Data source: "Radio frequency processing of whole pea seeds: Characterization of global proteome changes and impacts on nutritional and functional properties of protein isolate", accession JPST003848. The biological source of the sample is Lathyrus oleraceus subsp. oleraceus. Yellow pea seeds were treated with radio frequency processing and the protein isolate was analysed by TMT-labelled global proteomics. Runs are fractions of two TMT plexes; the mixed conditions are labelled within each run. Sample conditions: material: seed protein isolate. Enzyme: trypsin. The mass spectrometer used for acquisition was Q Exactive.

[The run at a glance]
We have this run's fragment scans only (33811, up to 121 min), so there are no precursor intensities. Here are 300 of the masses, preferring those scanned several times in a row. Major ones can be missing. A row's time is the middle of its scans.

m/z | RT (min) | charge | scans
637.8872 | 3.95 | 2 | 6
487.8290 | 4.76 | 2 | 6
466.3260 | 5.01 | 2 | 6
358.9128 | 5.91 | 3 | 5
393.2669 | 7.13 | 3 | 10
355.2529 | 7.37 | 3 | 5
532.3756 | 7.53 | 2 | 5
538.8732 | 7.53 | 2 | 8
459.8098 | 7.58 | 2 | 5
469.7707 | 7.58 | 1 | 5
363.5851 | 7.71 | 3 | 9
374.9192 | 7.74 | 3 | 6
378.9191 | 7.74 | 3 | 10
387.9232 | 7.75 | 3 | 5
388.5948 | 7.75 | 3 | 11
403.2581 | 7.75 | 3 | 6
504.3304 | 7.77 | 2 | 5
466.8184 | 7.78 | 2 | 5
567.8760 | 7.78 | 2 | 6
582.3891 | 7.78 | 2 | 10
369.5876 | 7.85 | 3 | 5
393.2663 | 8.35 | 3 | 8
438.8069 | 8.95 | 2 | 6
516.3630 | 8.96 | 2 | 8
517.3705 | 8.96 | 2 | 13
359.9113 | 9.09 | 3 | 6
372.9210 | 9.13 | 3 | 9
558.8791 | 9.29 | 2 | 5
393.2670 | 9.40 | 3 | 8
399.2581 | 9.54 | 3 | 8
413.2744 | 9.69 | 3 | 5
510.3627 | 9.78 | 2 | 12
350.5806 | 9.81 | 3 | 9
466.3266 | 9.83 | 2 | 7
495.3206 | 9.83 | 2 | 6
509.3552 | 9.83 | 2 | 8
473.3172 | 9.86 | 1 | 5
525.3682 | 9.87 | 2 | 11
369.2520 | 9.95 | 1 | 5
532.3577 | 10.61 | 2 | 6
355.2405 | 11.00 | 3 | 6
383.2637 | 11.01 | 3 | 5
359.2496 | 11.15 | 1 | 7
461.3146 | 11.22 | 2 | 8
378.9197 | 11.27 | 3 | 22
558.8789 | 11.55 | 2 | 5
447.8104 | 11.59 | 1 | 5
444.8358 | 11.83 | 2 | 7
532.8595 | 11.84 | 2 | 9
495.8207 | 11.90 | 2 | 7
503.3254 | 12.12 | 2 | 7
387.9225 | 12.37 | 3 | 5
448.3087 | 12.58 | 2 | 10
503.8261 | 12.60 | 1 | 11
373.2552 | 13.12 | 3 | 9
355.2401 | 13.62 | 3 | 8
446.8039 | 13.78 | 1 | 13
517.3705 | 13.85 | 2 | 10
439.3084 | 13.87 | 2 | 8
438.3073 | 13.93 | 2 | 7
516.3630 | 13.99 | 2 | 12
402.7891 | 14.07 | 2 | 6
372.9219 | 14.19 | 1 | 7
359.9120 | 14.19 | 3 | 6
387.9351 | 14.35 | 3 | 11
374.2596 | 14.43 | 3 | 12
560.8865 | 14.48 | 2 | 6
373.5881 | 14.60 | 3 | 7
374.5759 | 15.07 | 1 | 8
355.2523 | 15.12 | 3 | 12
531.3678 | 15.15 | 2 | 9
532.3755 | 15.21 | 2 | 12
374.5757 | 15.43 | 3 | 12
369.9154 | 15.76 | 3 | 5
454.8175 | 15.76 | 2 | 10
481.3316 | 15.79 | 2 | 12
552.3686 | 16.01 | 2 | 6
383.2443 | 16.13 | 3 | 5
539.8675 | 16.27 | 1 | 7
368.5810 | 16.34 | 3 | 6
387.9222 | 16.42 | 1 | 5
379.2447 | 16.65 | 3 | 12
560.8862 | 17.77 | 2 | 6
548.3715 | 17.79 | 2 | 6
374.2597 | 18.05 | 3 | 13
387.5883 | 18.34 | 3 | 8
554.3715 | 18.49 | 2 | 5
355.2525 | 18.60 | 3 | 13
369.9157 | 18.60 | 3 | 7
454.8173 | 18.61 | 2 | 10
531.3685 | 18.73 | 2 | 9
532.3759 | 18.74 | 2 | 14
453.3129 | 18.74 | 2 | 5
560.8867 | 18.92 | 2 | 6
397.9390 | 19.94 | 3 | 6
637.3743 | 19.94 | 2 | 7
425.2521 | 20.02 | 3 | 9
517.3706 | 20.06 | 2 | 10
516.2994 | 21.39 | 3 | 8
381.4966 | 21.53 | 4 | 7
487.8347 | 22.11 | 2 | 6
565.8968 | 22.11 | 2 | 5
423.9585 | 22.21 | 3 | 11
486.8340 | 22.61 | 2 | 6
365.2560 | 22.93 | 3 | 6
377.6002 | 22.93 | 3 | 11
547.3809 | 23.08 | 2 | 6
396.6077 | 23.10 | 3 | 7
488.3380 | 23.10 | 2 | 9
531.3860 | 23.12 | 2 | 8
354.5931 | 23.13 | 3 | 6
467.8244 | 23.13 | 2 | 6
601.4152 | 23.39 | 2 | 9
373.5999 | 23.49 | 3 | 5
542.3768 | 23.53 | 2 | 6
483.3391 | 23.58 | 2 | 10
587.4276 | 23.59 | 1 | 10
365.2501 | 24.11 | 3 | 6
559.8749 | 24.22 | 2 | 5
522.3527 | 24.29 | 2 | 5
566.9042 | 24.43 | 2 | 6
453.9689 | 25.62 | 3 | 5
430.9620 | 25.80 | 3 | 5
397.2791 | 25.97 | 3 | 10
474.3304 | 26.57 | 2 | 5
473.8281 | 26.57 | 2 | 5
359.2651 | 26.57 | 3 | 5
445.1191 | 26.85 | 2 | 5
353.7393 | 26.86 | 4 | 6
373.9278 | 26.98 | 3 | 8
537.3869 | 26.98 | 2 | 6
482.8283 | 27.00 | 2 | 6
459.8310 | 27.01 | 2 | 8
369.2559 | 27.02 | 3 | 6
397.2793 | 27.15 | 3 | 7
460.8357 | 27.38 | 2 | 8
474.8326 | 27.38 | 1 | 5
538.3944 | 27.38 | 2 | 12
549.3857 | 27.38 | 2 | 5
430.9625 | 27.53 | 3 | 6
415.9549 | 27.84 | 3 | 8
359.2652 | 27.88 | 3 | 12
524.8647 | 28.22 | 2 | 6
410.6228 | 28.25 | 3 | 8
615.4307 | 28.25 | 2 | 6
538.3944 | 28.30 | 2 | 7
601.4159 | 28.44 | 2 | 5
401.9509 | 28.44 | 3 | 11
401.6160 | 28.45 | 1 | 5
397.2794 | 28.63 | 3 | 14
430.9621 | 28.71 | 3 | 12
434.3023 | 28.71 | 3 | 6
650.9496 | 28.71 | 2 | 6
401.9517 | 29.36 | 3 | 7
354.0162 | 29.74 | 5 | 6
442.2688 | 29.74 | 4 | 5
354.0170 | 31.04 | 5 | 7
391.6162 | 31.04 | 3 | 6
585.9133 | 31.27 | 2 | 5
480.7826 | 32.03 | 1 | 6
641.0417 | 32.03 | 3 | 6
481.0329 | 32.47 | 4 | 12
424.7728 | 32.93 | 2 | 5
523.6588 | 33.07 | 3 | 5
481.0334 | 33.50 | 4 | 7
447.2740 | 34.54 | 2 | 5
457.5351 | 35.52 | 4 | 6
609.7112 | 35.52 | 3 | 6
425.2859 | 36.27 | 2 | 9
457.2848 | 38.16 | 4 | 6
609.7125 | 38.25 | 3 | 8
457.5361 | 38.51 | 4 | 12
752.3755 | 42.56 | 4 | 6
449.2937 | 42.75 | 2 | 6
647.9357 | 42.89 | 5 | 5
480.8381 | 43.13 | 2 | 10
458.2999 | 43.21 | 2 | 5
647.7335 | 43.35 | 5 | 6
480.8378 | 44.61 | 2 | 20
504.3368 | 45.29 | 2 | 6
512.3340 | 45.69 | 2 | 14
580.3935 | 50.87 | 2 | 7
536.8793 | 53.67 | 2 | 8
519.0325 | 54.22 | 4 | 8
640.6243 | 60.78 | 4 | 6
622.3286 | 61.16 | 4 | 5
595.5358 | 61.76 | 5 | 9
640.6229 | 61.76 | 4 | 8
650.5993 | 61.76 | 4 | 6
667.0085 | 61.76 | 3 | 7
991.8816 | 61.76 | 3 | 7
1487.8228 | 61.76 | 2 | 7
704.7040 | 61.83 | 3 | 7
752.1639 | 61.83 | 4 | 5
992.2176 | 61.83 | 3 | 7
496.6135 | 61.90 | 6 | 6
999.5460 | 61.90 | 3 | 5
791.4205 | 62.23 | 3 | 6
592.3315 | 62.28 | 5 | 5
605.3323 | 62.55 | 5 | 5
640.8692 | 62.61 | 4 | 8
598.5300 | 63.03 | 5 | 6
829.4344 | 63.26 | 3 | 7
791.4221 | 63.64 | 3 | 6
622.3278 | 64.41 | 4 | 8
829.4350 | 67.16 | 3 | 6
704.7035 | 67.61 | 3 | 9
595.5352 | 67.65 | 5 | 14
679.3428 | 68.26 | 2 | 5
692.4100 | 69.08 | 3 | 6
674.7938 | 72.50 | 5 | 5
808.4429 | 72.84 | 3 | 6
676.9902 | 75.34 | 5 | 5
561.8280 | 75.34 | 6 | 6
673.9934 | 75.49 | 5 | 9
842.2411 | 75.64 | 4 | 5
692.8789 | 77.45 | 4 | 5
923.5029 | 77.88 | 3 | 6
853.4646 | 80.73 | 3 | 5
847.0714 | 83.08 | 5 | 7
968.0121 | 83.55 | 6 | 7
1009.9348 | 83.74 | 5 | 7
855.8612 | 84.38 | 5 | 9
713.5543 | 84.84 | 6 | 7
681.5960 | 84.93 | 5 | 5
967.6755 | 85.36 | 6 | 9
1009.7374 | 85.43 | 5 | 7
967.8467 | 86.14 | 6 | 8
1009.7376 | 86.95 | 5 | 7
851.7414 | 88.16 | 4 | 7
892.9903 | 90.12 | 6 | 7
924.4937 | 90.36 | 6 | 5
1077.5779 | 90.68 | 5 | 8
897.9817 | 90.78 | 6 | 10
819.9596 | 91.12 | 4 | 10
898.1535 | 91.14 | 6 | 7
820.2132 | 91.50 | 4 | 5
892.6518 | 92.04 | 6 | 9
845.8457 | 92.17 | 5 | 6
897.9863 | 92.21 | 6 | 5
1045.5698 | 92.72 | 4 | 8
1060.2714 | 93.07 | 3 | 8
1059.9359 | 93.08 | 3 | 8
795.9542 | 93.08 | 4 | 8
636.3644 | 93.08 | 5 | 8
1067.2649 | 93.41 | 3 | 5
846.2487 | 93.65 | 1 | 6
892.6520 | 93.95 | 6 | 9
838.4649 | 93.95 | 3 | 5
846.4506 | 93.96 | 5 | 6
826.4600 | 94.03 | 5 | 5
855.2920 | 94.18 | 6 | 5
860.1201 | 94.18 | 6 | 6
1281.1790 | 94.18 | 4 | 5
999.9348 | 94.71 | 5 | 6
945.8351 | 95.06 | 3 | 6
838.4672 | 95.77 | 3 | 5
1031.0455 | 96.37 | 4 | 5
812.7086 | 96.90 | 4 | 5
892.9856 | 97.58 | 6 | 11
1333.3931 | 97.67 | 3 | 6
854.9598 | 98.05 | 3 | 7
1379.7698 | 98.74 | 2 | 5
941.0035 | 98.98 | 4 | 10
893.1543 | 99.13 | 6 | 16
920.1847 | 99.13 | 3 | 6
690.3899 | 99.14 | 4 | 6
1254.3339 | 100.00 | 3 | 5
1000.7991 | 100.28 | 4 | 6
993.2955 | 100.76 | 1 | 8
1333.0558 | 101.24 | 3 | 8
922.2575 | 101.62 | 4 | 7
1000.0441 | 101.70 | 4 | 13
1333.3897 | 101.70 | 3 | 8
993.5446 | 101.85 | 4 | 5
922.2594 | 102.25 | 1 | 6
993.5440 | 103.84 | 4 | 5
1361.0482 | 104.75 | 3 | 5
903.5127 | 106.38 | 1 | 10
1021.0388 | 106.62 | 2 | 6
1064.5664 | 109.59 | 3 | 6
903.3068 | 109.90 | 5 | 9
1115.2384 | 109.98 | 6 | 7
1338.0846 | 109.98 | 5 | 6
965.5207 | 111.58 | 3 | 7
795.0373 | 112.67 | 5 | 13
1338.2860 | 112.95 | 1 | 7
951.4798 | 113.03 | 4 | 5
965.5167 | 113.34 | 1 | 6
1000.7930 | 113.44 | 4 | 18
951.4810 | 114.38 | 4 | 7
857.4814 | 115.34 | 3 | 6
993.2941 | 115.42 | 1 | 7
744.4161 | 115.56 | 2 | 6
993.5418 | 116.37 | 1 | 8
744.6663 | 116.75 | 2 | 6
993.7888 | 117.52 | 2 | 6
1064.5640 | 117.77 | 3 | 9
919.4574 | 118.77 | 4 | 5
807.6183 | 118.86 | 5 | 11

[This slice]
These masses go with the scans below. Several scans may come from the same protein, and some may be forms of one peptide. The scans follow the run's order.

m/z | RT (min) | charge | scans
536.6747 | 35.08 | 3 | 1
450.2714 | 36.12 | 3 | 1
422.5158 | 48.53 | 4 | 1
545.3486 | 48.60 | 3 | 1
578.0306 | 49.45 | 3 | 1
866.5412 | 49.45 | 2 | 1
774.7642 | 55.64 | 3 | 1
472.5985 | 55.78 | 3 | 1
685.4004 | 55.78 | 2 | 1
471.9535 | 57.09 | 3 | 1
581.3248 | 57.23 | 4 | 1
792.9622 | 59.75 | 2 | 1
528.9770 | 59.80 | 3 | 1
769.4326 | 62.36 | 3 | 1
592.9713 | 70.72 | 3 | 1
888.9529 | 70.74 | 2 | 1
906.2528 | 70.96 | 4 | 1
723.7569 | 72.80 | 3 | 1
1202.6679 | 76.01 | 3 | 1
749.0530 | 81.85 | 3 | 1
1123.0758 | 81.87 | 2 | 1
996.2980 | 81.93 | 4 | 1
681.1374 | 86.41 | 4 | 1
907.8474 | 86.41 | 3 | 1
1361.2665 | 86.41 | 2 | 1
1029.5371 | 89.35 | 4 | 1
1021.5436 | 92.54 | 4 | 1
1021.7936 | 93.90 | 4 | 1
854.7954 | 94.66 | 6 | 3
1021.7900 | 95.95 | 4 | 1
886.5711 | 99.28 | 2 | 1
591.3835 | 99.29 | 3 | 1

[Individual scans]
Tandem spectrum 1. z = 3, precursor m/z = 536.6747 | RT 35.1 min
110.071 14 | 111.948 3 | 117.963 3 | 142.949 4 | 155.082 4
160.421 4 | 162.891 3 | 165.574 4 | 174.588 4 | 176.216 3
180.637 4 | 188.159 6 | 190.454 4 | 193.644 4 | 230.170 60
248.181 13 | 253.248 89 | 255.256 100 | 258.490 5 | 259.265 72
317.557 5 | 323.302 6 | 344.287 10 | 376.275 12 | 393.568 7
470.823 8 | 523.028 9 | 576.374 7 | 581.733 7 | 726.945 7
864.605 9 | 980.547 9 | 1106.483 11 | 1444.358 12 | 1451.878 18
Peak assignments: none
First choice: none found

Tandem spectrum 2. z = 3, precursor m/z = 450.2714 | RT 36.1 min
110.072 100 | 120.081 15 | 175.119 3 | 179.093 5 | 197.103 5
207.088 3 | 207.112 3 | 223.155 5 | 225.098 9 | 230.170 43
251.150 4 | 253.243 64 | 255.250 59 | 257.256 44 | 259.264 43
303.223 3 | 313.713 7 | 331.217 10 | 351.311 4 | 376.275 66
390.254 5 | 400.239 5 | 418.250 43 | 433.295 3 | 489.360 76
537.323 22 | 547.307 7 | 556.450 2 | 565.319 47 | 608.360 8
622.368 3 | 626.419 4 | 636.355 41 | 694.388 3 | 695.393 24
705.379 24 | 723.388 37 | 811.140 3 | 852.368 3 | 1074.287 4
Peak assignments: 110.07 immonium H; 489.36 y2; 376.28 y1; 565.32 b3; 230.17 tag ion; 418.25 b2; 636.36 b4; 723.39 b5; 695.39 a5; 705.38 b5-18; 537.32 a3; 120.08 immonium F; 331.22 b1; 225.10 internal-SH; 608.36 a4; 313.71 y3^2+; 547.31 b3-18; 390.25 a2; 400.24 b2-18; 197.10 internal-SH-28; 223.16 internal-HL-28; 251.15 internal-HL; 626.42 y3; 303.22 a1; 207.09 internal-SH-18
First choice: (+229.16)-TSFASHLK(+229.16)
Estimated probability: 99%

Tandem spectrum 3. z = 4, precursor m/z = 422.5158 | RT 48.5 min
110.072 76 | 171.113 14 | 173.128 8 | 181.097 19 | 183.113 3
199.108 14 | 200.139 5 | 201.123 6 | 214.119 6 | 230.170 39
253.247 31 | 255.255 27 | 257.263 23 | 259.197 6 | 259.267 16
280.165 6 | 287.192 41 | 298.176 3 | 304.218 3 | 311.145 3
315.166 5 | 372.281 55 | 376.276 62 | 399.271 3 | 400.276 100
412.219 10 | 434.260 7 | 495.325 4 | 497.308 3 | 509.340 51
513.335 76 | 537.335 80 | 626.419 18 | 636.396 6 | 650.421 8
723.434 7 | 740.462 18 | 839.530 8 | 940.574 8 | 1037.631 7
Peak assignments: 400.28 b2; 537.34 b3; 110.07 immonium H; 513.34 y2; 376.28 y1; 372.28 a2; 509.34 a3; 287.19 b1; 230.17 tag ion; 181.10 internal-PT-18; 626.42 y3; 740.46 y4; 199.11 internal-PT; 171.11 internal-PT-28; 412.22 internal-PTVN; 173.13 internal-TV-28; 940.57 y6; 839.53 y5; 650.42 b4; 1037.63 y7; 723.43 y4-17; 280.17 internal-PTV-18; 259.20 a1; 214.12 internal-VN; 201.12 internal-TV; 315.17 internal-TVN; 495.33 y2-18; 298.18 internal-PTV; 183.11 internal-TV-18
First choice: (+229.16)-GIHIPTVNLHK(+229.16)
Estimated probability: 99%

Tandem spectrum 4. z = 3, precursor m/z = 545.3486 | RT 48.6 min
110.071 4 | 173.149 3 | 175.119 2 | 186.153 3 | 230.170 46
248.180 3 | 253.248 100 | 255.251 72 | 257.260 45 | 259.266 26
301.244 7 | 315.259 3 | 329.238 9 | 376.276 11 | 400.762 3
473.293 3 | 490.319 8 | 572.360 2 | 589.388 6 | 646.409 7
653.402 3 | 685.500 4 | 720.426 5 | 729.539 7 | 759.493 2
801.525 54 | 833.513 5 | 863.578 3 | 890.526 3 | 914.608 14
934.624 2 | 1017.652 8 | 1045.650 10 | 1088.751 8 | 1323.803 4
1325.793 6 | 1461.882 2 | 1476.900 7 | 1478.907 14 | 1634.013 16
Peak assignments: 801.53 b3; 230.17 tag ion; 914.61 b4; 376.28 y1; 1045.65 b5; 329.24 b1; 1017.65 a5; 490.32 y2; 301.24 a1; 589.39 y3; 720.43 y4; 833.51 y5; 473.29 y2-17; 653.40 y7^2+; 572.36 y3-17
First choice: (+229.16)-VK(+229.16)DLMVNK(+229.16)
Estimated probability: 99%

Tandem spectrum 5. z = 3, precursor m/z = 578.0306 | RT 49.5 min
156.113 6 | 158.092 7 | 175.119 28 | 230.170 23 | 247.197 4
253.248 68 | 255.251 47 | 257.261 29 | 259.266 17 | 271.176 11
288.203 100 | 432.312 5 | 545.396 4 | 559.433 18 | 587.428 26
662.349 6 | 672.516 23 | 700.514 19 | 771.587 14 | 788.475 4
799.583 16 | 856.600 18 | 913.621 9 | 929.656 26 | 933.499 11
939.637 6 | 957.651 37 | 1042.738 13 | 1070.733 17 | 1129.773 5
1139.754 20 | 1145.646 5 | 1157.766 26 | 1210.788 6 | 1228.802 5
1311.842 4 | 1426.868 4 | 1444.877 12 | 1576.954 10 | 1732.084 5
Peak assignments: 288.20 y2; 957.65 b5; 175.12 y1; 1157.77 b7; 587.43 b1; 929.66 a5; 672.52 a2; 230.17 tag ion; 1139.75 b7-18; 700.51 b2; 856.60 b4; 559.43 a1; 1070.73 b6; 799.58 b3; 771.59 a3; 1042.74 a6; 1444.88 b10; 933.50 y9; 271.18 y2-17; 158.09 y1-17; 1210.79 b8-18; 939.64 b5-18; 662.35 y6; 1732.08 precursor; 1145.65 y11; 1228.80 b8; 1129.77 a7; 1311.84 b9-18; 1426.87 b10-18
First choice: (+229.16)-K(+229.16)LVGTLSATDLR
Estimated probability: 99%

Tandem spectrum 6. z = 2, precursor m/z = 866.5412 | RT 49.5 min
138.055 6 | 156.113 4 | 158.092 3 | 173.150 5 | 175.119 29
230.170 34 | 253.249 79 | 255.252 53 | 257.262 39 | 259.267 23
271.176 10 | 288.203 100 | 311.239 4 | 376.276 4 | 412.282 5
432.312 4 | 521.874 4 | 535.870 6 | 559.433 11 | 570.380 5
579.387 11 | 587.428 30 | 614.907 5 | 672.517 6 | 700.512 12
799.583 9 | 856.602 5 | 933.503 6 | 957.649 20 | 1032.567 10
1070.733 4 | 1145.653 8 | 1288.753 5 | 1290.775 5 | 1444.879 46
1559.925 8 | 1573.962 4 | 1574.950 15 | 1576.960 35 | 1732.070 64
The same neutral mass as scan 5, at another charge and at about the same time. Recurring here: that scan's b4, b5, b6, b10, y1, y2, y9 and y11.
Peak assignments: 288.20 y2; 1732.07 precursor; 1444.88 b10; 230.17 tag ion; 587.43 b1; 175.12 y1; 957.65 b5; 700.51 b2; 579.39 b7^2+; 559.43 a1; 1032.57 y10; 271.18 y2-17; 799.58 b3; 1145.65 y11; 672.52 a2; 535.87 b6^2+; 933.50 y9; 614.91 b8^2+; 570.38 b7-18^2+; 856.60 b4; 1070.73 b6; 158.09 y1-17
First choice: (+229.16)-K(+229.16)LVGTLSATDLR
Estimated probability: 99%

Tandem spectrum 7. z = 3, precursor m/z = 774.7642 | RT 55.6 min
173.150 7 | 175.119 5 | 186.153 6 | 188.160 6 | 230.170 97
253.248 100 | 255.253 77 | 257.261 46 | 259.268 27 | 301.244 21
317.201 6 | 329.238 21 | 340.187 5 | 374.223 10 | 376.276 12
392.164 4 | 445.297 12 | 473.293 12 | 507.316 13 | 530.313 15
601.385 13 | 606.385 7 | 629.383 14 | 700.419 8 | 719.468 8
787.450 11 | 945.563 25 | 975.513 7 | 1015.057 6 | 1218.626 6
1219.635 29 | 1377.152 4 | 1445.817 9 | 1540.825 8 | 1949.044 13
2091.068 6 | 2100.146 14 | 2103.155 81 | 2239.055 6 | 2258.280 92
Peak assignments: 230.17 tag ion; 945.56 y6; 530.31 b4; 629.38 b5; 601.39 a5; 507.32 y2; 1949.04 y16; 445.30 a3; 376.28 y1; 473.29 b3; 787.45 b7; 374.22 b2; 719.47 y4; 700.42 b6; 975.51 b9; 606.39 y3; 317.20 b1; 340.19 internal-PEL
First choice: (+229.16)-SGVGVASMGVM(+15.99)RPELVMK(+229.16)
Estimated probability: 95%
Other candidates: (+229.16)-SGVGVASM(+15.99)GVMRPELVMK(+229.16) (5%)
Too few site-determining ions to place the modification firmly.

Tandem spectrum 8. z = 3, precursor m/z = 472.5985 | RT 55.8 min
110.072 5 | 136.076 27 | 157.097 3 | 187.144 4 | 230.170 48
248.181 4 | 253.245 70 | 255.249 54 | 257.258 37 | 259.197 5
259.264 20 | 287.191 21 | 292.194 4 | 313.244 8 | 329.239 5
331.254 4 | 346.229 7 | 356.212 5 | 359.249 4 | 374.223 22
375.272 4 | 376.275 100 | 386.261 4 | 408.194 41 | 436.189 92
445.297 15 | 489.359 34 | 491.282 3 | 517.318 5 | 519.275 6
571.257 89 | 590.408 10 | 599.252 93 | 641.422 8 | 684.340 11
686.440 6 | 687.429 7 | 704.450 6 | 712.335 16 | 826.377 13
Peak assignments: 376.28 y1; 599.25 b3; 436.19 b2; 571.26 a3; 230.17 tag ion; 408.19 a2; 489.36 y2; 136.08 immonium Y; 287.19 b1; 712.34 b4; 826.38 b5; 684.34 a4; 590.41 y3; 687.43 y4-17; 704.45 y4; 686.44 y4-18; 259.20 a1; 359.25 y1-17
First choice: [+229.1629]-GC[+45.9877]YINTLK[+229.1629]
Estimated probability: 90%

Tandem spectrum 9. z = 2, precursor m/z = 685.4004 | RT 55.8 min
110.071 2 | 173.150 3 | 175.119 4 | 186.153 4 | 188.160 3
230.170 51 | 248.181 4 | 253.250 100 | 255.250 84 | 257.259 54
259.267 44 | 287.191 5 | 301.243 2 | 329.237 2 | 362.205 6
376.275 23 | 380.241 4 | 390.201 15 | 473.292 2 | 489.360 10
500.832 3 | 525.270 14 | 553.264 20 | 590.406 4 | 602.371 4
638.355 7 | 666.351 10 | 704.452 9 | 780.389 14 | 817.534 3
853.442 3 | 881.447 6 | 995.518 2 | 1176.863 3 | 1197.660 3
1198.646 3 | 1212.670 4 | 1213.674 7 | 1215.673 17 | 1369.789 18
Compared with scan 8, the neutral mass is about 45.99 Da lighter. Shared peaks include that scan's b1, y1, y2, y3 and y4. Moved by the same mass: scan 8's b2 to 390.20, b3 to 553.26, b4 to 666.35, b5 to 780.39.
Peak assignments: 230.17 tag ion; 376.28 y1; 553.26 b3; 1369.79 precursor; 390.20 b2; 780.39 b5; 525.27 a3; 666.35 b4; 489.36 y2; 704.45 y4; 638.36 a4; 362.21 a2; 287.19 b1; 590.41 y3; 817.53 y5
First choice: [+229.1629]-GCYINTLK[+229.1629]
Estimated probability: 90%

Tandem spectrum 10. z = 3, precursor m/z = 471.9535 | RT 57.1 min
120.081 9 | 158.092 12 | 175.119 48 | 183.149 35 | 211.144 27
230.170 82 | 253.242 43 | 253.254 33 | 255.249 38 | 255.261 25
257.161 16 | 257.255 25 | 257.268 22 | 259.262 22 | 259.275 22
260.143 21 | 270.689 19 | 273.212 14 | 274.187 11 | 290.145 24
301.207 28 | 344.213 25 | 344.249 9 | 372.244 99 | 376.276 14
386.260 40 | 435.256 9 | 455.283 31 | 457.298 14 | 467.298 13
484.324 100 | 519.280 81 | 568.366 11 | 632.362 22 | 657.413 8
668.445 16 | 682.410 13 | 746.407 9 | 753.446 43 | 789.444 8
Peak assignments: 484.32 y4; 372.24 b2; 230.17 tag ion; 519.28 b3; 175.12 y1; 753.45 b6-64; 183.15 internal-LP-28; 455.28 b3-64; 301.21 b1; 211.14 internal-LP; 632.36 b4; 668.45 y6; 257.16 y2-17; 273.21 a1; 467.30 y4-17; 682.41 b5-64; 158.09 y1-17; 274.19 y2; 568.37 b4-64; 746.41 b5; 344.25 a2
First choice: (+229.16)-AAM(+15.99)LNALPIVR
Estimated probability: 99%

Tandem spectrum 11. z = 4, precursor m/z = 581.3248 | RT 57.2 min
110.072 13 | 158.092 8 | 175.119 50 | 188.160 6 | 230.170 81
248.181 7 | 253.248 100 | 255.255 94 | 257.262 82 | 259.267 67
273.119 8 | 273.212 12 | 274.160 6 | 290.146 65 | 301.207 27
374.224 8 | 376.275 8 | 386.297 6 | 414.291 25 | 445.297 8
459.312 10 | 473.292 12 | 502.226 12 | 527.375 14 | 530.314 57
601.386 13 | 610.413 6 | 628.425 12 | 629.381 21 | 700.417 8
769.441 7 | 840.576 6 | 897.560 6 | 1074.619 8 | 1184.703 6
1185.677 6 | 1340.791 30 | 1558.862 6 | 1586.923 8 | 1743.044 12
Same neutral mass as scan 7, in a different charge state, but 2 min later. A modification may sit on another residue here, which would move the fragments between the two sites. Recurring here: scan 7's b2, b3, b4, b5, b6 and y1.
Peak assignments: 230.17 tag ion; 530.31 b4; 1340.79 y10-64; 629.38 b5; 601.39 a5; 473.29 b3; 459.31 y2-64; 374.22 b2; 376.28 y1; 445.30 a3; 700.42 b6; 769.44 b7-18; 1558.86 y12-64; 897.56 y6-64; 1184.70 y8-64
First choice: (+229.16)-SGVGVASMGVMRPELVM(+15.99)K(+229.16)
Estimated probability: 70%
Other candidates: (+229.16)-SGVGVASMGVM(+15.99)RPELVMK(+229.16) (10%); (+229.16)-SGVGVASM(+15.99)GVMRPELVMK(+229.16) (10%)
Too few site-determining ions to place the modification firmly.

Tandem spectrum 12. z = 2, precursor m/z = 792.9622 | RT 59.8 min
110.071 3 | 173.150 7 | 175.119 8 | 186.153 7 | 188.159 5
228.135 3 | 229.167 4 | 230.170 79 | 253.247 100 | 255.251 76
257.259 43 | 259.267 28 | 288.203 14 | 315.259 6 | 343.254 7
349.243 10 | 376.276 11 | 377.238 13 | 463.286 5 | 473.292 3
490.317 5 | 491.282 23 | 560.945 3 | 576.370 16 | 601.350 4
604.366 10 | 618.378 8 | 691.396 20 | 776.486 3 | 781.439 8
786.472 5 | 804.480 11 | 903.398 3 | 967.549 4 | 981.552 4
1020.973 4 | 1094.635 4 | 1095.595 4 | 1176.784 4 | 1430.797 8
Peak assignments: 230.17 tag ion; 491.28 b2; 691.40 b4; 576.37 a3; 377.24 b1; 376.28 y1; 804.48 b5; 604.37 b3; 349.24 a1; 781.44 y4; 618.38 y3; 463.29 a2; 490.32 y2; 786.47 b5-18; 1094.64 y7; 1095.60 b7; 967.55 b6; 601.35 y3-17; 981.55 y6; 776.49 a5; 473.29 y2-17
First choice: (+229.16)-FNISLYQNK(+229.16)
Estimated probability: 99%

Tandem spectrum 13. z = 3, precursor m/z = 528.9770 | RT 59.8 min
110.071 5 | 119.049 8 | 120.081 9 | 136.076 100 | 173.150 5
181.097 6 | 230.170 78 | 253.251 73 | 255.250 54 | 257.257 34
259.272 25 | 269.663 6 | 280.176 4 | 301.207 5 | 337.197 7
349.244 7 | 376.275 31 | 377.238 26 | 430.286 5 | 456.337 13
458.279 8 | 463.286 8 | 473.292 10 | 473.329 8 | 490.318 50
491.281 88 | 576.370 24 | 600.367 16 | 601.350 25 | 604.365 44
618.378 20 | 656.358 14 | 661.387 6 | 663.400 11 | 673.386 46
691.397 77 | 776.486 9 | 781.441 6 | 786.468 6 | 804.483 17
Same neutral mass as scan 12, in a different charge state and at about the same time. The peaks in common include that scan's b2, b3, b4, b5, y1, y2, y3 and y4.
Peak assignments: 136.08 immonium Y; 491.28 b2; 230.17 tag ion; 691.40 b4; 490.32 y2; 673.39 b4-18; 604.37 b3; 376.28 y1; 377.24 b1; 601.35 y3-17; 576.37 a3; 618.38 y3; 804.48 b5; 600.37 y3-18; 663.40 a4; 473.29 y2-17; 120.08 immonium F; 776.49 a5; 463.29 a2; 349.24 a1; 781.44 y4; 786.47 b5-18
First choice: (+229.16)-FNISLYQNK(+229.16)
Estimated probability: 99%

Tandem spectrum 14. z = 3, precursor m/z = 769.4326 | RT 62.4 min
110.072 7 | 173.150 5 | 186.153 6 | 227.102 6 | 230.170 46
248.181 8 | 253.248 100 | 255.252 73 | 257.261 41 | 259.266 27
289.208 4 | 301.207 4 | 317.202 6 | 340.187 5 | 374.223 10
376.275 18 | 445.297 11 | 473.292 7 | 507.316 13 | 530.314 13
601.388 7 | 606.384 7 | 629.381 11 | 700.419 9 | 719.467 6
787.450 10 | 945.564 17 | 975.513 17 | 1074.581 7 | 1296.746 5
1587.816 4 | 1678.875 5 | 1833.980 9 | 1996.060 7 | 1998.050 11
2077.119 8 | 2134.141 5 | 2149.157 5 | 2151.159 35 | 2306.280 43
Against scan 7, this peptide measures about 15.99 Da lighter. The peaks in common include that scan's b6, b7, b9, y1, y2, y3, y4 and y6.
Peak assignments: 230.17 tag ion; 2306.28 precursor; 376.28 y1; 975.51 b9; 945.56 y6; 530.31 b4; 507.32 y2; 629.38 b5; 445.30 a3; 787.45 b7; 374.22 b2; 1833.98 y15; 700.42 b6; 473.29 b3; 606.38 y3; 1074.58 b10; 601.39 a5; 317.20 b1; 719.47 y4; 340.19 internal-PEL; 1587.82 b14; 289.21 a1
First choice: (+229.16)-SGVGVASMGVMRPELVMK(+229.16)
Estimated probability: 99%

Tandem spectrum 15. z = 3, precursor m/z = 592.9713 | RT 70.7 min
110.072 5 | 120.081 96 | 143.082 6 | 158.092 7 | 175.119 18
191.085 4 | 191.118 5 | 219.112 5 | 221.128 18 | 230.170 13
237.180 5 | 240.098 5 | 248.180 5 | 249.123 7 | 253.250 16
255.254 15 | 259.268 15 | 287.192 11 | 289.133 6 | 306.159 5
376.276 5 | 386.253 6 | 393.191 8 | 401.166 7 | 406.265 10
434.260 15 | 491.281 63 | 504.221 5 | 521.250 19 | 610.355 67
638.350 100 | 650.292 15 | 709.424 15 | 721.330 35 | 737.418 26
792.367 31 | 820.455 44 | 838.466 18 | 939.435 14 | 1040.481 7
Peak assignments: 638.35 b4; 120.08 immonium F; 610.36 a4; 491.28 b3; 820.46 b6-18; 721.33 y6; 792.37 y7; 737.42 b5; 521.25 y4; 175.12 y1; 838.47 b6; 221.13 internal-TF-28; 709.42 a5; 650.29 y5; 434.26 b2; 939.44 y8; 230.17 tag ion; 287.19 b1; 406.27 a2; 393.19 y3; 158.09 y1-17; 249.12 internal-TF; 1040.48 y9; 143.08 internal-AA; 289.13 y2-17; 191.12 internal-FA-28; 504.22 y4-17; 219.11 internal-FA; 306.16 y2
First choice: (+229.16)-GFGFVTFAAEQSMR
Estimated probability: 99%

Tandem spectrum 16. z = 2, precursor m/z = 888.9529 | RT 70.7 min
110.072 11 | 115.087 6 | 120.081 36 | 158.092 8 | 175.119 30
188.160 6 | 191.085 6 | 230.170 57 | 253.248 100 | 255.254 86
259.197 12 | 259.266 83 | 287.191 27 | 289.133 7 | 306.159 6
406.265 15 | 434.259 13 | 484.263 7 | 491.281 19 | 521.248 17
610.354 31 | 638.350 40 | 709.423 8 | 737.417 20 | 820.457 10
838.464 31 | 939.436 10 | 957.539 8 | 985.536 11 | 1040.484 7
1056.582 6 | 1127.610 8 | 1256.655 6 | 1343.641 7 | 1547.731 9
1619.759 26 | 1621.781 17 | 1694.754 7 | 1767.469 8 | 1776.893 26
Same neutral mass as scan 15, at another charge and at about the same time. The peaks in common include that scan's b4, b5, b6, y1, y2, y4, y8 and y9.
Peak assignments: 230.17 tag ion; 638.35 b4; 120.08 immonium F; 838.46 b6; 610.35 a4; 175.12 y1; 287.19 b1; 1776.89 precursor; 737.42 b5; 491.28 b3; 521.25 y4; 406.27 a2; 434.26 b2; 259.20 a1; 985.54 b7; 820.46 b6-18; 939.44 y8; 957.54 a7; 1127.61 b9; 158.09 y1-17; 709.42 a5; 289.13 y2-17; 1040.48 y9; 1343.64 y12; 1256.66 b10; 306.16 y2
First choice: (+229.16)-GFGFVTFAAEQSMR
Estimated probability: 99%

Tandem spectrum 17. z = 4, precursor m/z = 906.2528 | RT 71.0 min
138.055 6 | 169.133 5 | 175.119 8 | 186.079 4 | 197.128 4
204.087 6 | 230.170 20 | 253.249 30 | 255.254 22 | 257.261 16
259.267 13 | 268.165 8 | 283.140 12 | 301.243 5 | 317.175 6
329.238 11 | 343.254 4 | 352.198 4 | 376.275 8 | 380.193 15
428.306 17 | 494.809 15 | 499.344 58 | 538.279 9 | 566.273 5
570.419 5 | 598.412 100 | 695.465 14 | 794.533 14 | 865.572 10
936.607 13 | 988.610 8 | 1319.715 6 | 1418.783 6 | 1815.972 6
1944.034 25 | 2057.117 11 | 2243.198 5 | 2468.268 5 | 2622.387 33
Peak assignments: 598.41 b4; 499.34 b3; 2622.39 y24-64; 1944.03 y18-64; 230.17 tag ion; 428.31 b2; 494.81 y7^2+; 380.19 internal-PPGQ; 794.53 b6; 695.47 b5; 936.61 b8; 283.14 internal-PGQ; 2057.12 y19-64; 329.24 b1; 865.57 b7; 988.61 y7; 175.12 y1; 268.17 internal-AVP; 1815.97 y16-64; 1319.72 y10; 1418.78 y11; 2243.20 y20-64; 570.42 a4; 566.27 internal-PPGQW; 301.24 a1; 169.13 internal-VP-28; 197.13 internal-VP
First choice: (+229.16)-VVAVPVAAPPGQWIGAGGSM(+15.99)IVESDK(+229.16)QTGAVR
Estimated probability: 90%

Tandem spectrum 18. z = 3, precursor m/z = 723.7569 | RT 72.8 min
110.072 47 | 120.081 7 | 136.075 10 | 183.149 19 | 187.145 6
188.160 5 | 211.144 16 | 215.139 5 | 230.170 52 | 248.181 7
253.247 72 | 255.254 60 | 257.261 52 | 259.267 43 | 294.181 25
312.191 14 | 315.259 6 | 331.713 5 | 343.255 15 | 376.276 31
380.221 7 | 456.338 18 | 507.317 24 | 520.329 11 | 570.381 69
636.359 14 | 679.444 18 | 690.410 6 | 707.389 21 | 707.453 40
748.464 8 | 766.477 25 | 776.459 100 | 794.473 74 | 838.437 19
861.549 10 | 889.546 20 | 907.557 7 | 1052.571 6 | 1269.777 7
Peak assignments: 776.46 b5-18; 794.47 b5; 570.38 b3; 230.17 tag ion; 110.07 immonium H; 376.28 y1; 294.18 internal-PLT-18; 766.48 a5; 507.32 y2; 889.55 b6-18; 183.15 internal-IP-28; 838.44 y5; 456.34 b2; 211.14 internal-IP; 343.26 b1; 636.36 y3; 312.19 internal-PLT; 907.56 b6; 187.15 internal-LT-28; 690.41 b4-17; 315.26 a1; 1052.57 y7; 215.14 internal-LT
First choice: (+229.16)-LINHSIPLTLMAEMK(+229.16)
Estimated probability: 99%

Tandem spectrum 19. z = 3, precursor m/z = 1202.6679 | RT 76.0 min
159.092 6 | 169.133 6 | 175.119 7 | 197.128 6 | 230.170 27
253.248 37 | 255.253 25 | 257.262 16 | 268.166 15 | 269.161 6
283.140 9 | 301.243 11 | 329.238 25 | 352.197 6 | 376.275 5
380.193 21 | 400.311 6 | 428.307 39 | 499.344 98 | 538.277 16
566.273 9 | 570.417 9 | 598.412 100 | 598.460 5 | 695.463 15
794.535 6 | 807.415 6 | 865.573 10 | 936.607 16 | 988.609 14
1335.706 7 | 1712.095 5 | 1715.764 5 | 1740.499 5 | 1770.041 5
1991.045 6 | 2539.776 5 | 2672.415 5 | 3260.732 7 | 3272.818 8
Relative to scan 17, the neutral mass is about 16.00 Da lighter. Shared peaks include scan 17's b3, b4, b5, b6, b7, b8, y1 and y7.
Peak assignments: 598.41 b4; 499.34 b3; 428.31 b2; 230.17 tag ion; 329.24 b1; 380.19 internal-PPGQ; 936.61 b8; 695.46 b5; 268.17 internal-AVP; 988.61 y7; 301.24 a1; 865.57 b7; 566.27 internal-PPGQW; 283.14 internal-PGQ; 570.42 a4; 175.12 y1; 1335.71 y24^2+; 3260.73 y31-17; 169.13 internal-VP-28; 794.54 b6; 197.13 internal-VP; 400.31 a2; 159.09 immonium W
First choice: (+229.16)-VVAVPVAAPPGQWIGAGGSMIVESDK(+229.16)QTGAVR
Estimated probability: 90%

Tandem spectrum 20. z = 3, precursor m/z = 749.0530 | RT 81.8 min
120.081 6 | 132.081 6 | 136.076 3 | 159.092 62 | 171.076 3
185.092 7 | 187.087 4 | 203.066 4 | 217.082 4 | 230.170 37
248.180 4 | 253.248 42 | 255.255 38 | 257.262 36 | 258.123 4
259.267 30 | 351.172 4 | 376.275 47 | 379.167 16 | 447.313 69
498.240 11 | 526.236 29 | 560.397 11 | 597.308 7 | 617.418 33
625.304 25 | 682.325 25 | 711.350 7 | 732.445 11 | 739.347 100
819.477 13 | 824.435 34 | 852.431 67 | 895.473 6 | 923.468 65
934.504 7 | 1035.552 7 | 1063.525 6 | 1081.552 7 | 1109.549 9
Peak assignments: 739.35 b5; 447.31 y2; 852.43 b6; 923.47 b7; 159.09 immonium W; 376.28 y1; 230.17 tag ion; 824.44 a6; 617.42 y4; 526.24 b2; 682.33 b4; 625.30 b3; 379.17 b1; 819.48 y6; 498.24 a2; 560.40 y3; 732.45 y5; 1109.55 b8; 934.50 y7; 597.31 a3; 1035.55 y8; 711.35 a5; 1081.55 a8; 895.47 a7; 120.08 immonium F; 203.07 internal-DS; 258.12 internal-AW; 351.17 a1; 217.08 internal-TD
First choice: [+229.1629]-C[+45.9877]FVGGLAWTTDSDGLAK[+229.1629]
Estimated probability: 90%

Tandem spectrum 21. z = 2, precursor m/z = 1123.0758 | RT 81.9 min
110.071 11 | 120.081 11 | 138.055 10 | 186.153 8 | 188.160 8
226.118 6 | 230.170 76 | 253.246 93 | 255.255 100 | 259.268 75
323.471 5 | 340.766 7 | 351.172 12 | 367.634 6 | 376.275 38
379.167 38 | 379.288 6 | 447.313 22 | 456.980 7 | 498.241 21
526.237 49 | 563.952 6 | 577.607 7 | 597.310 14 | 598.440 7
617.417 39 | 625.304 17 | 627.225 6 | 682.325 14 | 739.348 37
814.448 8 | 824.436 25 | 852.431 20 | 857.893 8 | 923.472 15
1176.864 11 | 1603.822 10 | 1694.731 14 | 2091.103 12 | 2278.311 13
The same neutral mass as scan 20, at another charge and at about the same time. The peaks in common include scan 20's b3, b4, b5, b6, b7, y1, y2 and y4.
Peak assignments: 230.17 tag ion; 526.24 b2; 617.42 y4; 379.17 b1; 376.28 y1; 739.35 b5; 824.44 a6; 447.31 y2; 498.24 a2; 852.43 b6; 625.30 b3; 923.47 b7; 597.31 a3; 682.33 b4; 351.17 a1; 120.08 immonium F; 1603.82 y14-17
First choice: [+229.1629]-C[+45.9877]FVGGLAWTTDSDGLAK[+229.1629]
Estimated probability: 90%

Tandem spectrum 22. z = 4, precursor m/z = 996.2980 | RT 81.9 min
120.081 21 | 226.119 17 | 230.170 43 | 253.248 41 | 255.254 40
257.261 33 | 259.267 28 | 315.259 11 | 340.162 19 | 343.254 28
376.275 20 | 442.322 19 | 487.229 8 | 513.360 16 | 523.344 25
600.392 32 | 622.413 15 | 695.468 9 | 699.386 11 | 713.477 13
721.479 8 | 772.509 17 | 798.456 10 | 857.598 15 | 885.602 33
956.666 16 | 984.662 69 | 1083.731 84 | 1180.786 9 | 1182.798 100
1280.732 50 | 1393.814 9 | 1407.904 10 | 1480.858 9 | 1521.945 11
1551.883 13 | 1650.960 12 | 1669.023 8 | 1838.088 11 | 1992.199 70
Peak assignments: none
First choice: unassigned

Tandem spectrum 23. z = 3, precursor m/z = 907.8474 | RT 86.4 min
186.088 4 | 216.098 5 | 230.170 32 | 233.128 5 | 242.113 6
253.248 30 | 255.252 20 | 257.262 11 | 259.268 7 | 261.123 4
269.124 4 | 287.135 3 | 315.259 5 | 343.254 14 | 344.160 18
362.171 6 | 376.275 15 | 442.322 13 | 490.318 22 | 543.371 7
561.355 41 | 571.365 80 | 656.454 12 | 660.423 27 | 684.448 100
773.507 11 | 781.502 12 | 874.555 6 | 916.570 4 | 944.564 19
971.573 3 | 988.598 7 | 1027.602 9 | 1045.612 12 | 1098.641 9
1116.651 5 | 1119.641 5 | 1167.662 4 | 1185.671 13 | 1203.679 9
Peak assignments: 684.45 b4; 571.37 b3; 561.36 y3; 230.17 tag ion; 660.42 y4; 490.32 y2; 944.56 b6; 344.16 internal-PYT-18; 376.28 y1; 343.25 b1; 442.32 b2; 1185.67 b9-18; 656.45 a4; 1045.61 b7; 781.50 b5; 773.51 y5; 1098.64 b8-18; 1203.68 b9; 1027.60 b7-18; 543.37 a3; 988.60 y7; 874.56 y6; 362.17 internal-PYT; 216.10 internal-NT; 233.13 internal-PY-28; 1116.65 b8; 315.26 a1; 1119.64 y8; 261.12 internal-PY; 186.09 internal-GQ; 269.12 internal-GQT-18; 916.57 a6; 971.57 y7-17; 287.14 internal-GQT
First choice: (+229.16)-LVEIPYTASLGQTMNTLVANK(+229.16)
Estimated probability: 99%

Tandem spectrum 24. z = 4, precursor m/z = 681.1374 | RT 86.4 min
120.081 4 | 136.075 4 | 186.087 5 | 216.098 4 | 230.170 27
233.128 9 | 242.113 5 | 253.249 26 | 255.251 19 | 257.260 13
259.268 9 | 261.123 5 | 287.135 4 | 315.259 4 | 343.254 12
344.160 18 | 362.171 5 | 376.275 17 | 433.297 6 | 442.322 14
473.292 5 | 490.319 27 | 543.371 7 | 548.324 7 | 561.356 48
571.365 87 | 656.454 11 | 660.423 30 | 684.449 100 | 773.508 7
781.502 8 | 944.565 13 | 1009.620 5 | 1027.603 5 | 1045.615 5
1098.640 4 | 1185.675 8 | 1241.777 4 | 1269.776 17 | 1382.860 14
The same neutral mass as scan 23, at another charge and at about the same time. Recurring here: scan 23's b5, b6, b7, y1, y2, y3, y4 and y5.
Peak assignments: 684.45 b4; 571.37 b3; 561.36 y3; 660.42 y4; 230.17 tag ion; 490.32 y2; 344.16 internal-PYT-18; 376.28 y1; 442.32 b2; 944.57 b6; 343.25 b1; 656.45 a4; 233.13 internal-PY-28; 781.50 b5; 1185.68 b9-18; 773.51 y5; 543.37 a3; 362.17 internal-PYT; 1045.62 b7; 261.12 internal-PY; 1027.60 b7-18; 186.09 internal-GQ; 473.29 y2-17; 216.10 internal-NT; 315.26 a1; 136.08 immonium Y; 1098.64 b8-18; 287.14 internal-GQT
First choice: (+229.16)-LVEIPYTASLGQTMNTLVANK(+229.16)
Estimated probability: 99%

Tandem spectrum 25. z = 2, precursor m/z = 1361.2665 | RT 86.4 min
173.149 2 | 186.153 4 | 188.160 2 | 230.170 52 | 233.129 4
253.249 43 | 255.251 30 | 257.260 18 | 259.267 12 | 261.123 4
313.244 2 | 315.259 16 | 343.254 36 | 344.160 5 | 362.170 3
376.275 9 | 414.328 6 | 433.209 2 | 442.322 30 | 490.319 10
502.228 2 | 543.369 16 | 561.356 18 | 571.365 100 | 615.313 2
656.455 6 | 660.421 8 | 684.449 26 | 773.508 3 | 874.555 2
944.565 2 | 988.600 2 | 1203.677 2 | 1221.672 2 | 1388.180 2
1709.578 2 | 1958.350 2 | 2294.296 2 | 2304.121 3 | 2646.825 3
Same neutral mass as scan 23, in a different charge state and at about the same time. Shared peaks include that scan's b9, y1, y2, y3, y4, y5, y6 and y7.
Peak assignments: 571.37 b3; 230.17 tag ion; 343.25 b1; 442.32 b2; 684.45 b4; 561.36 y3; 315.26 a1; 543.37 a3; 490.32 y2; 376.28 y1; 660.42 y4; 414.33 a2; 656.46 a4; 344.16 internal-PYT-18; 261.12 internal-PY; 233.13 internal-PY-28; 362.17 internal-PYT; 773.51 y5; 988.60 y7; 944.57 b6; 433.21 internal-PYTA; 1203.68 b9; 874.56 y6
First choice: (+229.16)-LVEIPYTASLGQTMNTLVANK(+229.16)
Estimated probability: 99%

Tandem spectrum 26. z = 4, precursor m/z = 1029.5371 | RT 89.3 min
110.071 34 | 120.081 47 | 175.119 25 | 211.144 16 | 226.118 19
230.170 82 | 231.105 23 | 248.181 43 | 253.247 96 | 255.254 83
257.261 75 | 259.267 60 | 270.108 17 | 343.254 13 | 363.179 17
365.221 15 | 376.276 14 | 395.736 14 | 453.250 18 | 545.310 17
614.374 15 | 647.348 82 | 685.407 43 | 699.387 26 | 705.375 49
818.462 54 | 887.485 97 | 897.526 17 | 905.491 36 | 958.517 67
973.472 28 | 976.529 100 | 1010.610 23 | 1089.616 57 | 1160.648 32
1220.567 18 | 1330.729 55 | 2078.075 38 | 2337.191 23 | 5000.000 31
Peak assignments: 976.53 b7; 887.49 b6-18; 230.17 tag ion; 647.35 y6; 958.52 b7-18; 1089.62 b8; 1330.73 y10; 818.46 b5; 705.38 b4; 120.08 immonium F; 2078.08 y17; 905.49 b6; 1160.65 b9; 973.47 y9; 175.12 y1; 2337.19 y20; 211.14 internal-PL
First choice: (+229.16)-SW(+31.99)LGISALAFTEQIATSPLYTASDK(+229.16)PNDIGNSTR
Estimated probability: 35%

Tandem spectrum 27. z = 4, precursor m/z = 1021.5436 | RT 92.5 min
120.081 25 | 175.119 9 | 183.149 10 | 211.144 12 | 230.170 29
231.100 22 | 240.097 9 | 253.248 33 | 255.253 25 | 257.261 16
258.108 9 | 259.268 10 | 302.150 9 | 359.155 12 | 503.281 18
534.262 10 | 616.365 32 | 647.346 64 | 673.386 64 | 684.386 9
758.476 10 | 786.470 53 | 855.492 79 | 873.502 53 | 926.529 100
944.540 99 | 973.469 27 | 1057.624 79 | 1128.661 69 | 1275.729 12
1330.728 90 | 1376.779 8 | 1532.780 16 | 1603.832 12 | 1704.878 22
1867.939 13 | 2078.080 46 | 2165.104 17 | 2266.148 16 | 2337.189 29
Peak assignments: 926.53 b7-18; 944.54 b7; 1330.73 y10; 855.49 b6-18; 1057.62 b8; 1128.66 b9; 673.39 b4; 647.35 y6; 786.47 b5; 873.50 b6; 2078.08 y17; 616.37 b3; 230.17 tag ion; 2337.19 y20; 973.47 y9; 120.08 immonium F; 1704.88 y14; 231.10 internal-TE; 503.28 b2; 2165.10 y18; 1532.78 y12; 2266.15 y19; 1867.94 y15; 1603.83 y13; 359.16 internal-TEQ; 211.14 internal-PL; 1275.73 b10; 534.26 y5; 758.48 a5; 183.15 internal-PL-28; 175.12 y1; 684.39 internal-DK(+229.16)PN; 240.10 internal-EQ-18; 258.11 internal-EQ; 1376.78 b11
First choice: (+229.16)-SWLGISALAFTEQIATSPLYTASDK(+229.16)PNDIGNSTR
Estimated probability: 99%

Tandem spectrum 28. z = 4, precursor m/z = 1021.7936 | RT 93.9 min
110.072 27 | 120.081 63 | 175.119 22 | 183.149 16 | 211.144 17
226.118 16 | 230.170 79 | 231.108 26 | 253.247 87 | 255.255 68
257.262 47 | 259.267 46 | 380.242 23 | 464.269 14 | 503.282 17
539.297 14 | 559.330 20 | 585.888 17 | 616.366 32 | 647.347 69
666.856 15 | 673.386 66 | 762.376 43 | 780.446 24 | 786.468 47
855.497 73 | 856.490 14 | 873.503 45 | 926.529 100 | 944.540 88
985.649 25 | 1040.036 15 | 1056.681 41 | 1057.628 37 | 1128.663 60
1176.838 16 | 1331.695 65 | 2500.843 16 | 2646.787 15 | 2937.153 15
Compared with scan 27, this peptide measures about 1.00 Da heavier. The peaks in common include scan 27's b4, b5, b6, b7, b8, b9, y1 and y6.
Peak assignments: 926.53 b7-18; 944.54 b7; 230.17 tag ion; 855.50 b6-18; 647.35 y6; 673.39 b4; 120.08 immonium F; 1128.66 b9; 786.47 b5; 873.50 b6; 762.38 y7; 1057.63 b8; 616.37 b3; 175.12 y1; 503.28 b2; 211.14 internal-PL; 183.15 internal-PL-28; 1040.04 y17^2+
First choice: (+229.16)-SWLGISALAFTEQIATSPLYTASDK(+229.16)PN(+0.98)DIGNSTR
Estimated probability: 85%

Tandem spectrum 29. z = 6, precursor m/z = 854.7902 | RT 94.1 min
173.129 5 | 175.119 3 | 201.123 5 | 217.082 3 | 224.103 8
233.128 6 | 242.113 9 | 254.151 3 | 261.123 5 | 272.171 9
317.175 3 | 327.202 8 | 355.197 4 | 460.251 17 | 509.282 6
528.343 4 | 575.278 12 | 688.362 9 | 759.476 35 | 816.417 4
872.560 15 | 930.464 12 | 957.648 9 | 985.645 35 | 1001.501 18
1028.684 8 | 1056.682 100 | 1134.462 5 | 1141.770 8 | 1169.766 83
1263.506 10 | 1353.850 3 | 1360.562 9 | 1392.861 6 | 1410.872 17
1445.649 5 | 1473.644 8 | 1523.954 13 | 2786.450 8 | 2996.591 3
Peak assignments: none
First choice: unknown

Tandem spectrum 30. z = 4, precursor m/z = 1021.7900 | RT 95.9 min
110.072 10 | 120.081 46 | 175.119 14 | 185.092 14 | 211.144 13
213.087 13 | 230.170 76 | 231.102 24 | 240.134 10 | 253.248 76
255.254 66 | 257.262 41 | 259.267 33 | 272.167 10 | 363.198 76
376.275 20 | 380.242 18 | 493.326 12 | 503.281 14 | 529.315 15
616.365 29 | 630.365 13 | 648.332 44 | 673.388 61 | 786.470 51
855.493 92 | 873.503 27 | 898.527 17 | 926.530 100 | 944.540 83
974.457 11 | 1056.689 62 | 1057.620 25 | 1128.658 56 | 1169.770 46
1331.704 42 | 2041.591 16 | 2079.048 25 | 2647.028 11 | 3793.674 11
Same precursor as scan 28, but 2 min later. A modification may sit on another residue here, which would move the fragments between the two sites. Shared peaks include that scan's b3, b4, b5, b6, b7, b8, b9 and y1.
Peak assignments: 926.53 b7-18; 855.49 b6-18; 944.54 b7; 230.17 tag ion; 363.20 y3; 673.39 b4; 1128.66 b9; 786.47 b5; 120.08 immonium F; 648.33 y6; 1331.70 y10; 616.37 b3; 873.50 b6; 1057.62 b8; 2079.05 y17; 231.10 y4-17^2+; 185.09 internal-SP; 503.28 b2; 175.12 y1; 211.14 internal-PL; 974.46 y9
First choice: (+229.16)-SWLGISALAFTEQIATSPLYTASDK(+229.16)PNDIGN(+0.98)STR
Estimated probability: 90%

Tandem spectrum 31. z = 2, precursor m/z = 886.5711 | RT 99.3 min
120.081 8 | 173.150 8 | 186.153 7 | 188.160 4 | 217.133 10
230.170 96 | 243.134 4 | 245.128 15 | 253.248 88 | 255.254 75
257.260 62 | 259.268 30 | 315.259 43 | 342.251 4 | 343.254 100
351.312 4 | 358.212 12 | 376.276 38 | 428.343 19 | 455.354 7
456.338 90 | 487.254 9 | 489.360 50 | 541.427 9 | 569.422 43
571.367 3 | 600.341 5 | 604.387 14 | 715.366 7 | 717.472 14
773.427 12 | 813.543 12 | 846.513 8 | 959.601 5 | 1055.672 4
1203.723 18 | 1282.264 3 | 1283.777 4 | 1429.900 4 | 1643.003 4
Peak assignments: 343.25 b1; 230.17 tag ion; 456.34 b2; 489.36 y2; 569.42 b3; 315.26 a1; 376.28 y1; 428.34 a2; 1203.72 y8; 245.13 internal-PF; 604.39 y3; 717.47 y4; 358.21 internal-LPF; 813.54 b5; 217.13 internal-PF-28; 487.25 internal-PFLE; 541.43 a3; 120.08 immonium F; 846.51 y5; 715.37 internal-PFLELD; 959.60 y6; 600.34 internal-PFLEL; 243.13 internal-LE; 1055.67 b7; 1283.78 b9
First choice: (+229.16)-LILPFLELDIK(+229.16)
Estimated probability: 75%

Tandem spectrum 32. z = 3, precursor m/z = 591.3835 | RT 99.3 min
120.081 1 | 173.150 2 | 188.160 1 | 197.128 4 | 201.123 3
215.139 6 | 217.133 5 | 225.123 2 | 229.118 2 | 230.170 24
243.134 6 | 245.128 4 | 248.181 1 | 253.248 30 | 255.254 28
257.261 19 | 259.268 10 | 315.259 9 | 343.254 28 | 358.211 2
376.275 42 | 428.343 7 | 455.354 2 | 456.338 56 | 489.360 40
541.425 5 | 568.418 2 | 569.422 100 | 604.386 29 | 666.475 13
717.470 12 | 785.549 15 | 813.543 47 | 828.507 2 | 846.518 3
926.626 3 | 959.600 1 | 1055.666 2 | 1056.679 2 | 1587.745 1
Peak assignments: 569.42 b3; 456.34 b2; 813.54 b5; 376.28 y1; 489.36 y2; 604.39 y3; 343.25 b1; 230.17 tag ion; 785.55 a5; 666.48 b4; 717.47 y4; 315.26 a1; 428.34 a2; 243.13 internal-LE; 215.14 internal-LE-28; 541.43 a3; 217.13 internal-PF-28; 245.13 internal-PF; 926.63 b6; 846.52 y5; 201.12 internal-LD-28; 358.21 internal-LPF; 225.12 internal-LE-18; 828.51 y5-18; 1055.67 b7; 229.12 internal-LD; 959.60 y6; 120.08 immonium F
First choice: (+229.16)-LILPFLELDIK(+229.16)
Estimated probability: 75%

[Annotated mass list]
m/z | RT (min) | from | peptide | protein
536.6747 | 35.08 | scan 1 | unknown | -
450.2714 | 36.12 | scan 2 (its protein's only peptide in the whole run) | (+229.16)-TSFASHLK(+229.16) | Uncharacterized protein (A0A9D4YAQ4) (rests on one peptide)
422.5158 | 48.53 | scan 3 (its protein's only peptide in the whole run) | (+229.16)-GIHIPTVNLHK(+229.16) | Water stress and hypersensitive response domain-containing protein (A0A9D4Y7M1) (rests on one peptide)
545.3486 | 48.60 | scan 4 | (+229.16)-VK(+229.16)DLMVNK(+229.16) | CBS domain-containing protein (A0A9D4X4N2)
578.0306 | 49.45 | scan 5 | (+229.16)-K(+229.16)LVGTLSATDLR | CBS domain-containing protein (A0A9D4X4N2)
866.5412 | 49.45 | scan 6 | (+229.16)-K(+229.16)LVGTLSATDLR | CBS domain-containing protein (A0A9D4X4N2)
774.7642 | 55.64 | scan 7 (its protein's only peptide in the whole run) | (+229.16)-SGVGVASMGVM(+15.99)RPELVMK(+229.16) (site uncertain) | V-type proton ATPase proteolipid subunit (A0A9D5BCW8) (rests on one peptide)
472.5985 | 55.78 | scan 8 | [+229.1629]-GC[+45.9877]YINTLK[+229.1629] | CBS domain-containing protein (A0A9D4X4N2)
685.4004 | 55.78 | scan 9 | [+229.1629]-GCYINTLK[+229.1629] | CBS domain-containing protein (A0A9D4X4N2)
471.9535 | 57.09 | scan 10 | (+229.16)-AAM(+15.99)LNALPIVR | CBS domain-containing protein (A0A9D4X4N2)
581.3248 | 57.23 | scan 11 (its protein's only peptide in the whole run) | (+229.16)-SGVGVASMGVMRPELVM(+15.99)K(+229.16) (site uncertain) | V-type proton ATPase proteolipid subunit (A0A9D5BCW8) (rests on one peptide)
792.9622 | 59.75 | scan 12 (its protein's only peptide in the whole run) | (+229.16)-FNISLYQNK(+229.16) | 60S ribosomal export protein NMD3 (A0A9D5AGB4) (rests on one peptide)
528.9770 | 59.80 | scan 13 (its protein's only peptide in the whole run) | (+229.16)-FNISLYQNK(+229.16) | 60S ribosomal export protein NMD3 (A0A9D5AGB4) (rests on one peptide)
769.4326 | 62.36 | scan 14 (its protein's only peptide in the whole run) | (+229.16)-SGVGVASMGVMRPELVMK(+229.16) | V-type proton ATPase proteolipid subunit (A0A9D5BCW8) (rests on one peptide)
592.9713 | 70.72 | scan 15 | (+229.16)-GFGFVTFAAEQSMR | RRM domain-containing protein (A0A9D4VTL5)
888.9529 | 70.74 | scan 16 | (+229.16)-GFGFVTFAAEQSMR | RRM domain-containing protein (A0A9D4VTL5)
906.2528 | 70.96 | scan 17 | (+229.16)-VVAVPVAAPPGQWIGAGGSM(+15.99)IVESDK(+229.16)QTGAVR | CBS domain-containing protein (A0A9D4X4N2)
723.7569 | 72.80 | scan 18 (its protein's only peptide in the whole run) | (+229.16)-LINHSIPLTLMAEMK(+229.16) | 2-oxoglutarate-dependent dioxygenase DAO (A0A9D4YF78) (rests on one peptide)
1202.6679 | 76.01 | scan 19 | (+229.16)-VVAVPVAAPPGQWIGAGGSMIVESDK(+229.16)QTGAVR | CBS domain-containing protein (A0A9D4X4N2)
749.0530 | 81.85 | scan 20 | [+229.1629]-C[+45.9877]FVGGLAWTTDSDGLAK[+229.1629] | RRM domain-containing protein (A0A9D4VTL5)
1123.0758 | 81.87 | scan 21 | [+229.1629]-C[+45.9877]FVGGLAWTTDSDGLAK[+229.1629] | RRM domain-containing protein (A0A9D4VTL5)
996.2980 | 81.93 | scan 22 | unknown | -
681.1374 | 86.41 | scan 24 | (+229.16)-LVEIPYTASLGQTMNTLVANK(+229.16) | CBS domain-containing protein (A0A9D4X4N2)
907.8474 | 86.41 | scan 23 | (+229.16)-LVEIPYTASLGQTMNTLVANK(+229.16) | CBS domain-containing protein (A0A9D4X4N2)
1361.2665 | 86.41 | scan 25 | (+229.16)-LVEIPYTASLGQTMNTLVANK(+229.16) | CBS domain-containing protein (A0A9D4X4N2)
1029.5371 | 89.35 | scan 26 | (+229.16)-SW(+31.99)LGISALAFTEQIATSPLYTASDK(+229.16)PNDIGNSTR (only a guess) | CBS domain-containing protein (A0A9D4X4N2), if the peptide is right
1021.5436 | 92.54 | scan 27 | (+229.16)-SWLGISALAFTEQIATSPLYTASDK(+229.16)PNDIGNSTR | CBS domain-containing protein (A0A9D4X4N2)
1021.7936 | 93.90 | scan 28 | (+229.16)-SWLGISALAFTEQIATSPLYTASDK(+229.16)PN(+0.98)DIGNSTR | CBS domain-containing protein (A0A9D4X4N2)
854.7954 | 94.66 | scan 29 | unknown | -
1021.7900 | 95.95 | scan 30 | (+229.16)-SWLGISALAFTEQIATSPLYTASDK(+229.16)PNDIGN(+0.98)STR | CBS domain-containing protein (A0A9D4X4N2)
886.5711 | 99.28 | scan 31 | (+229.16)-LILPFLELDIK(+229.16) (uncertain) | -
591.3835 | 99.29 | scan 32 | (+229.16)-LILPFLELDIK(+229.16) (uncertain) | -

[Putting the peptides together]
- Scans 4, 5, 6, 8, 9, 10, 17, 19, 23, 24, 25, 27, 28 and 30: 7 peptides of CBS domain-containing protein (KIW84_058323, A0A9D4X4N2). These scans cover residues 27-34, 37-89, 247-257 and 276-329 of its 387 residues. Scan 26 may belong here too.
- Scans 15, 16, 20 and 21: 2 peptides of RRM domain-containing protein (KIW84_074271, A0A9D4VTL5). These scans cover residues 30-46 and 70-83 of its 221 residues.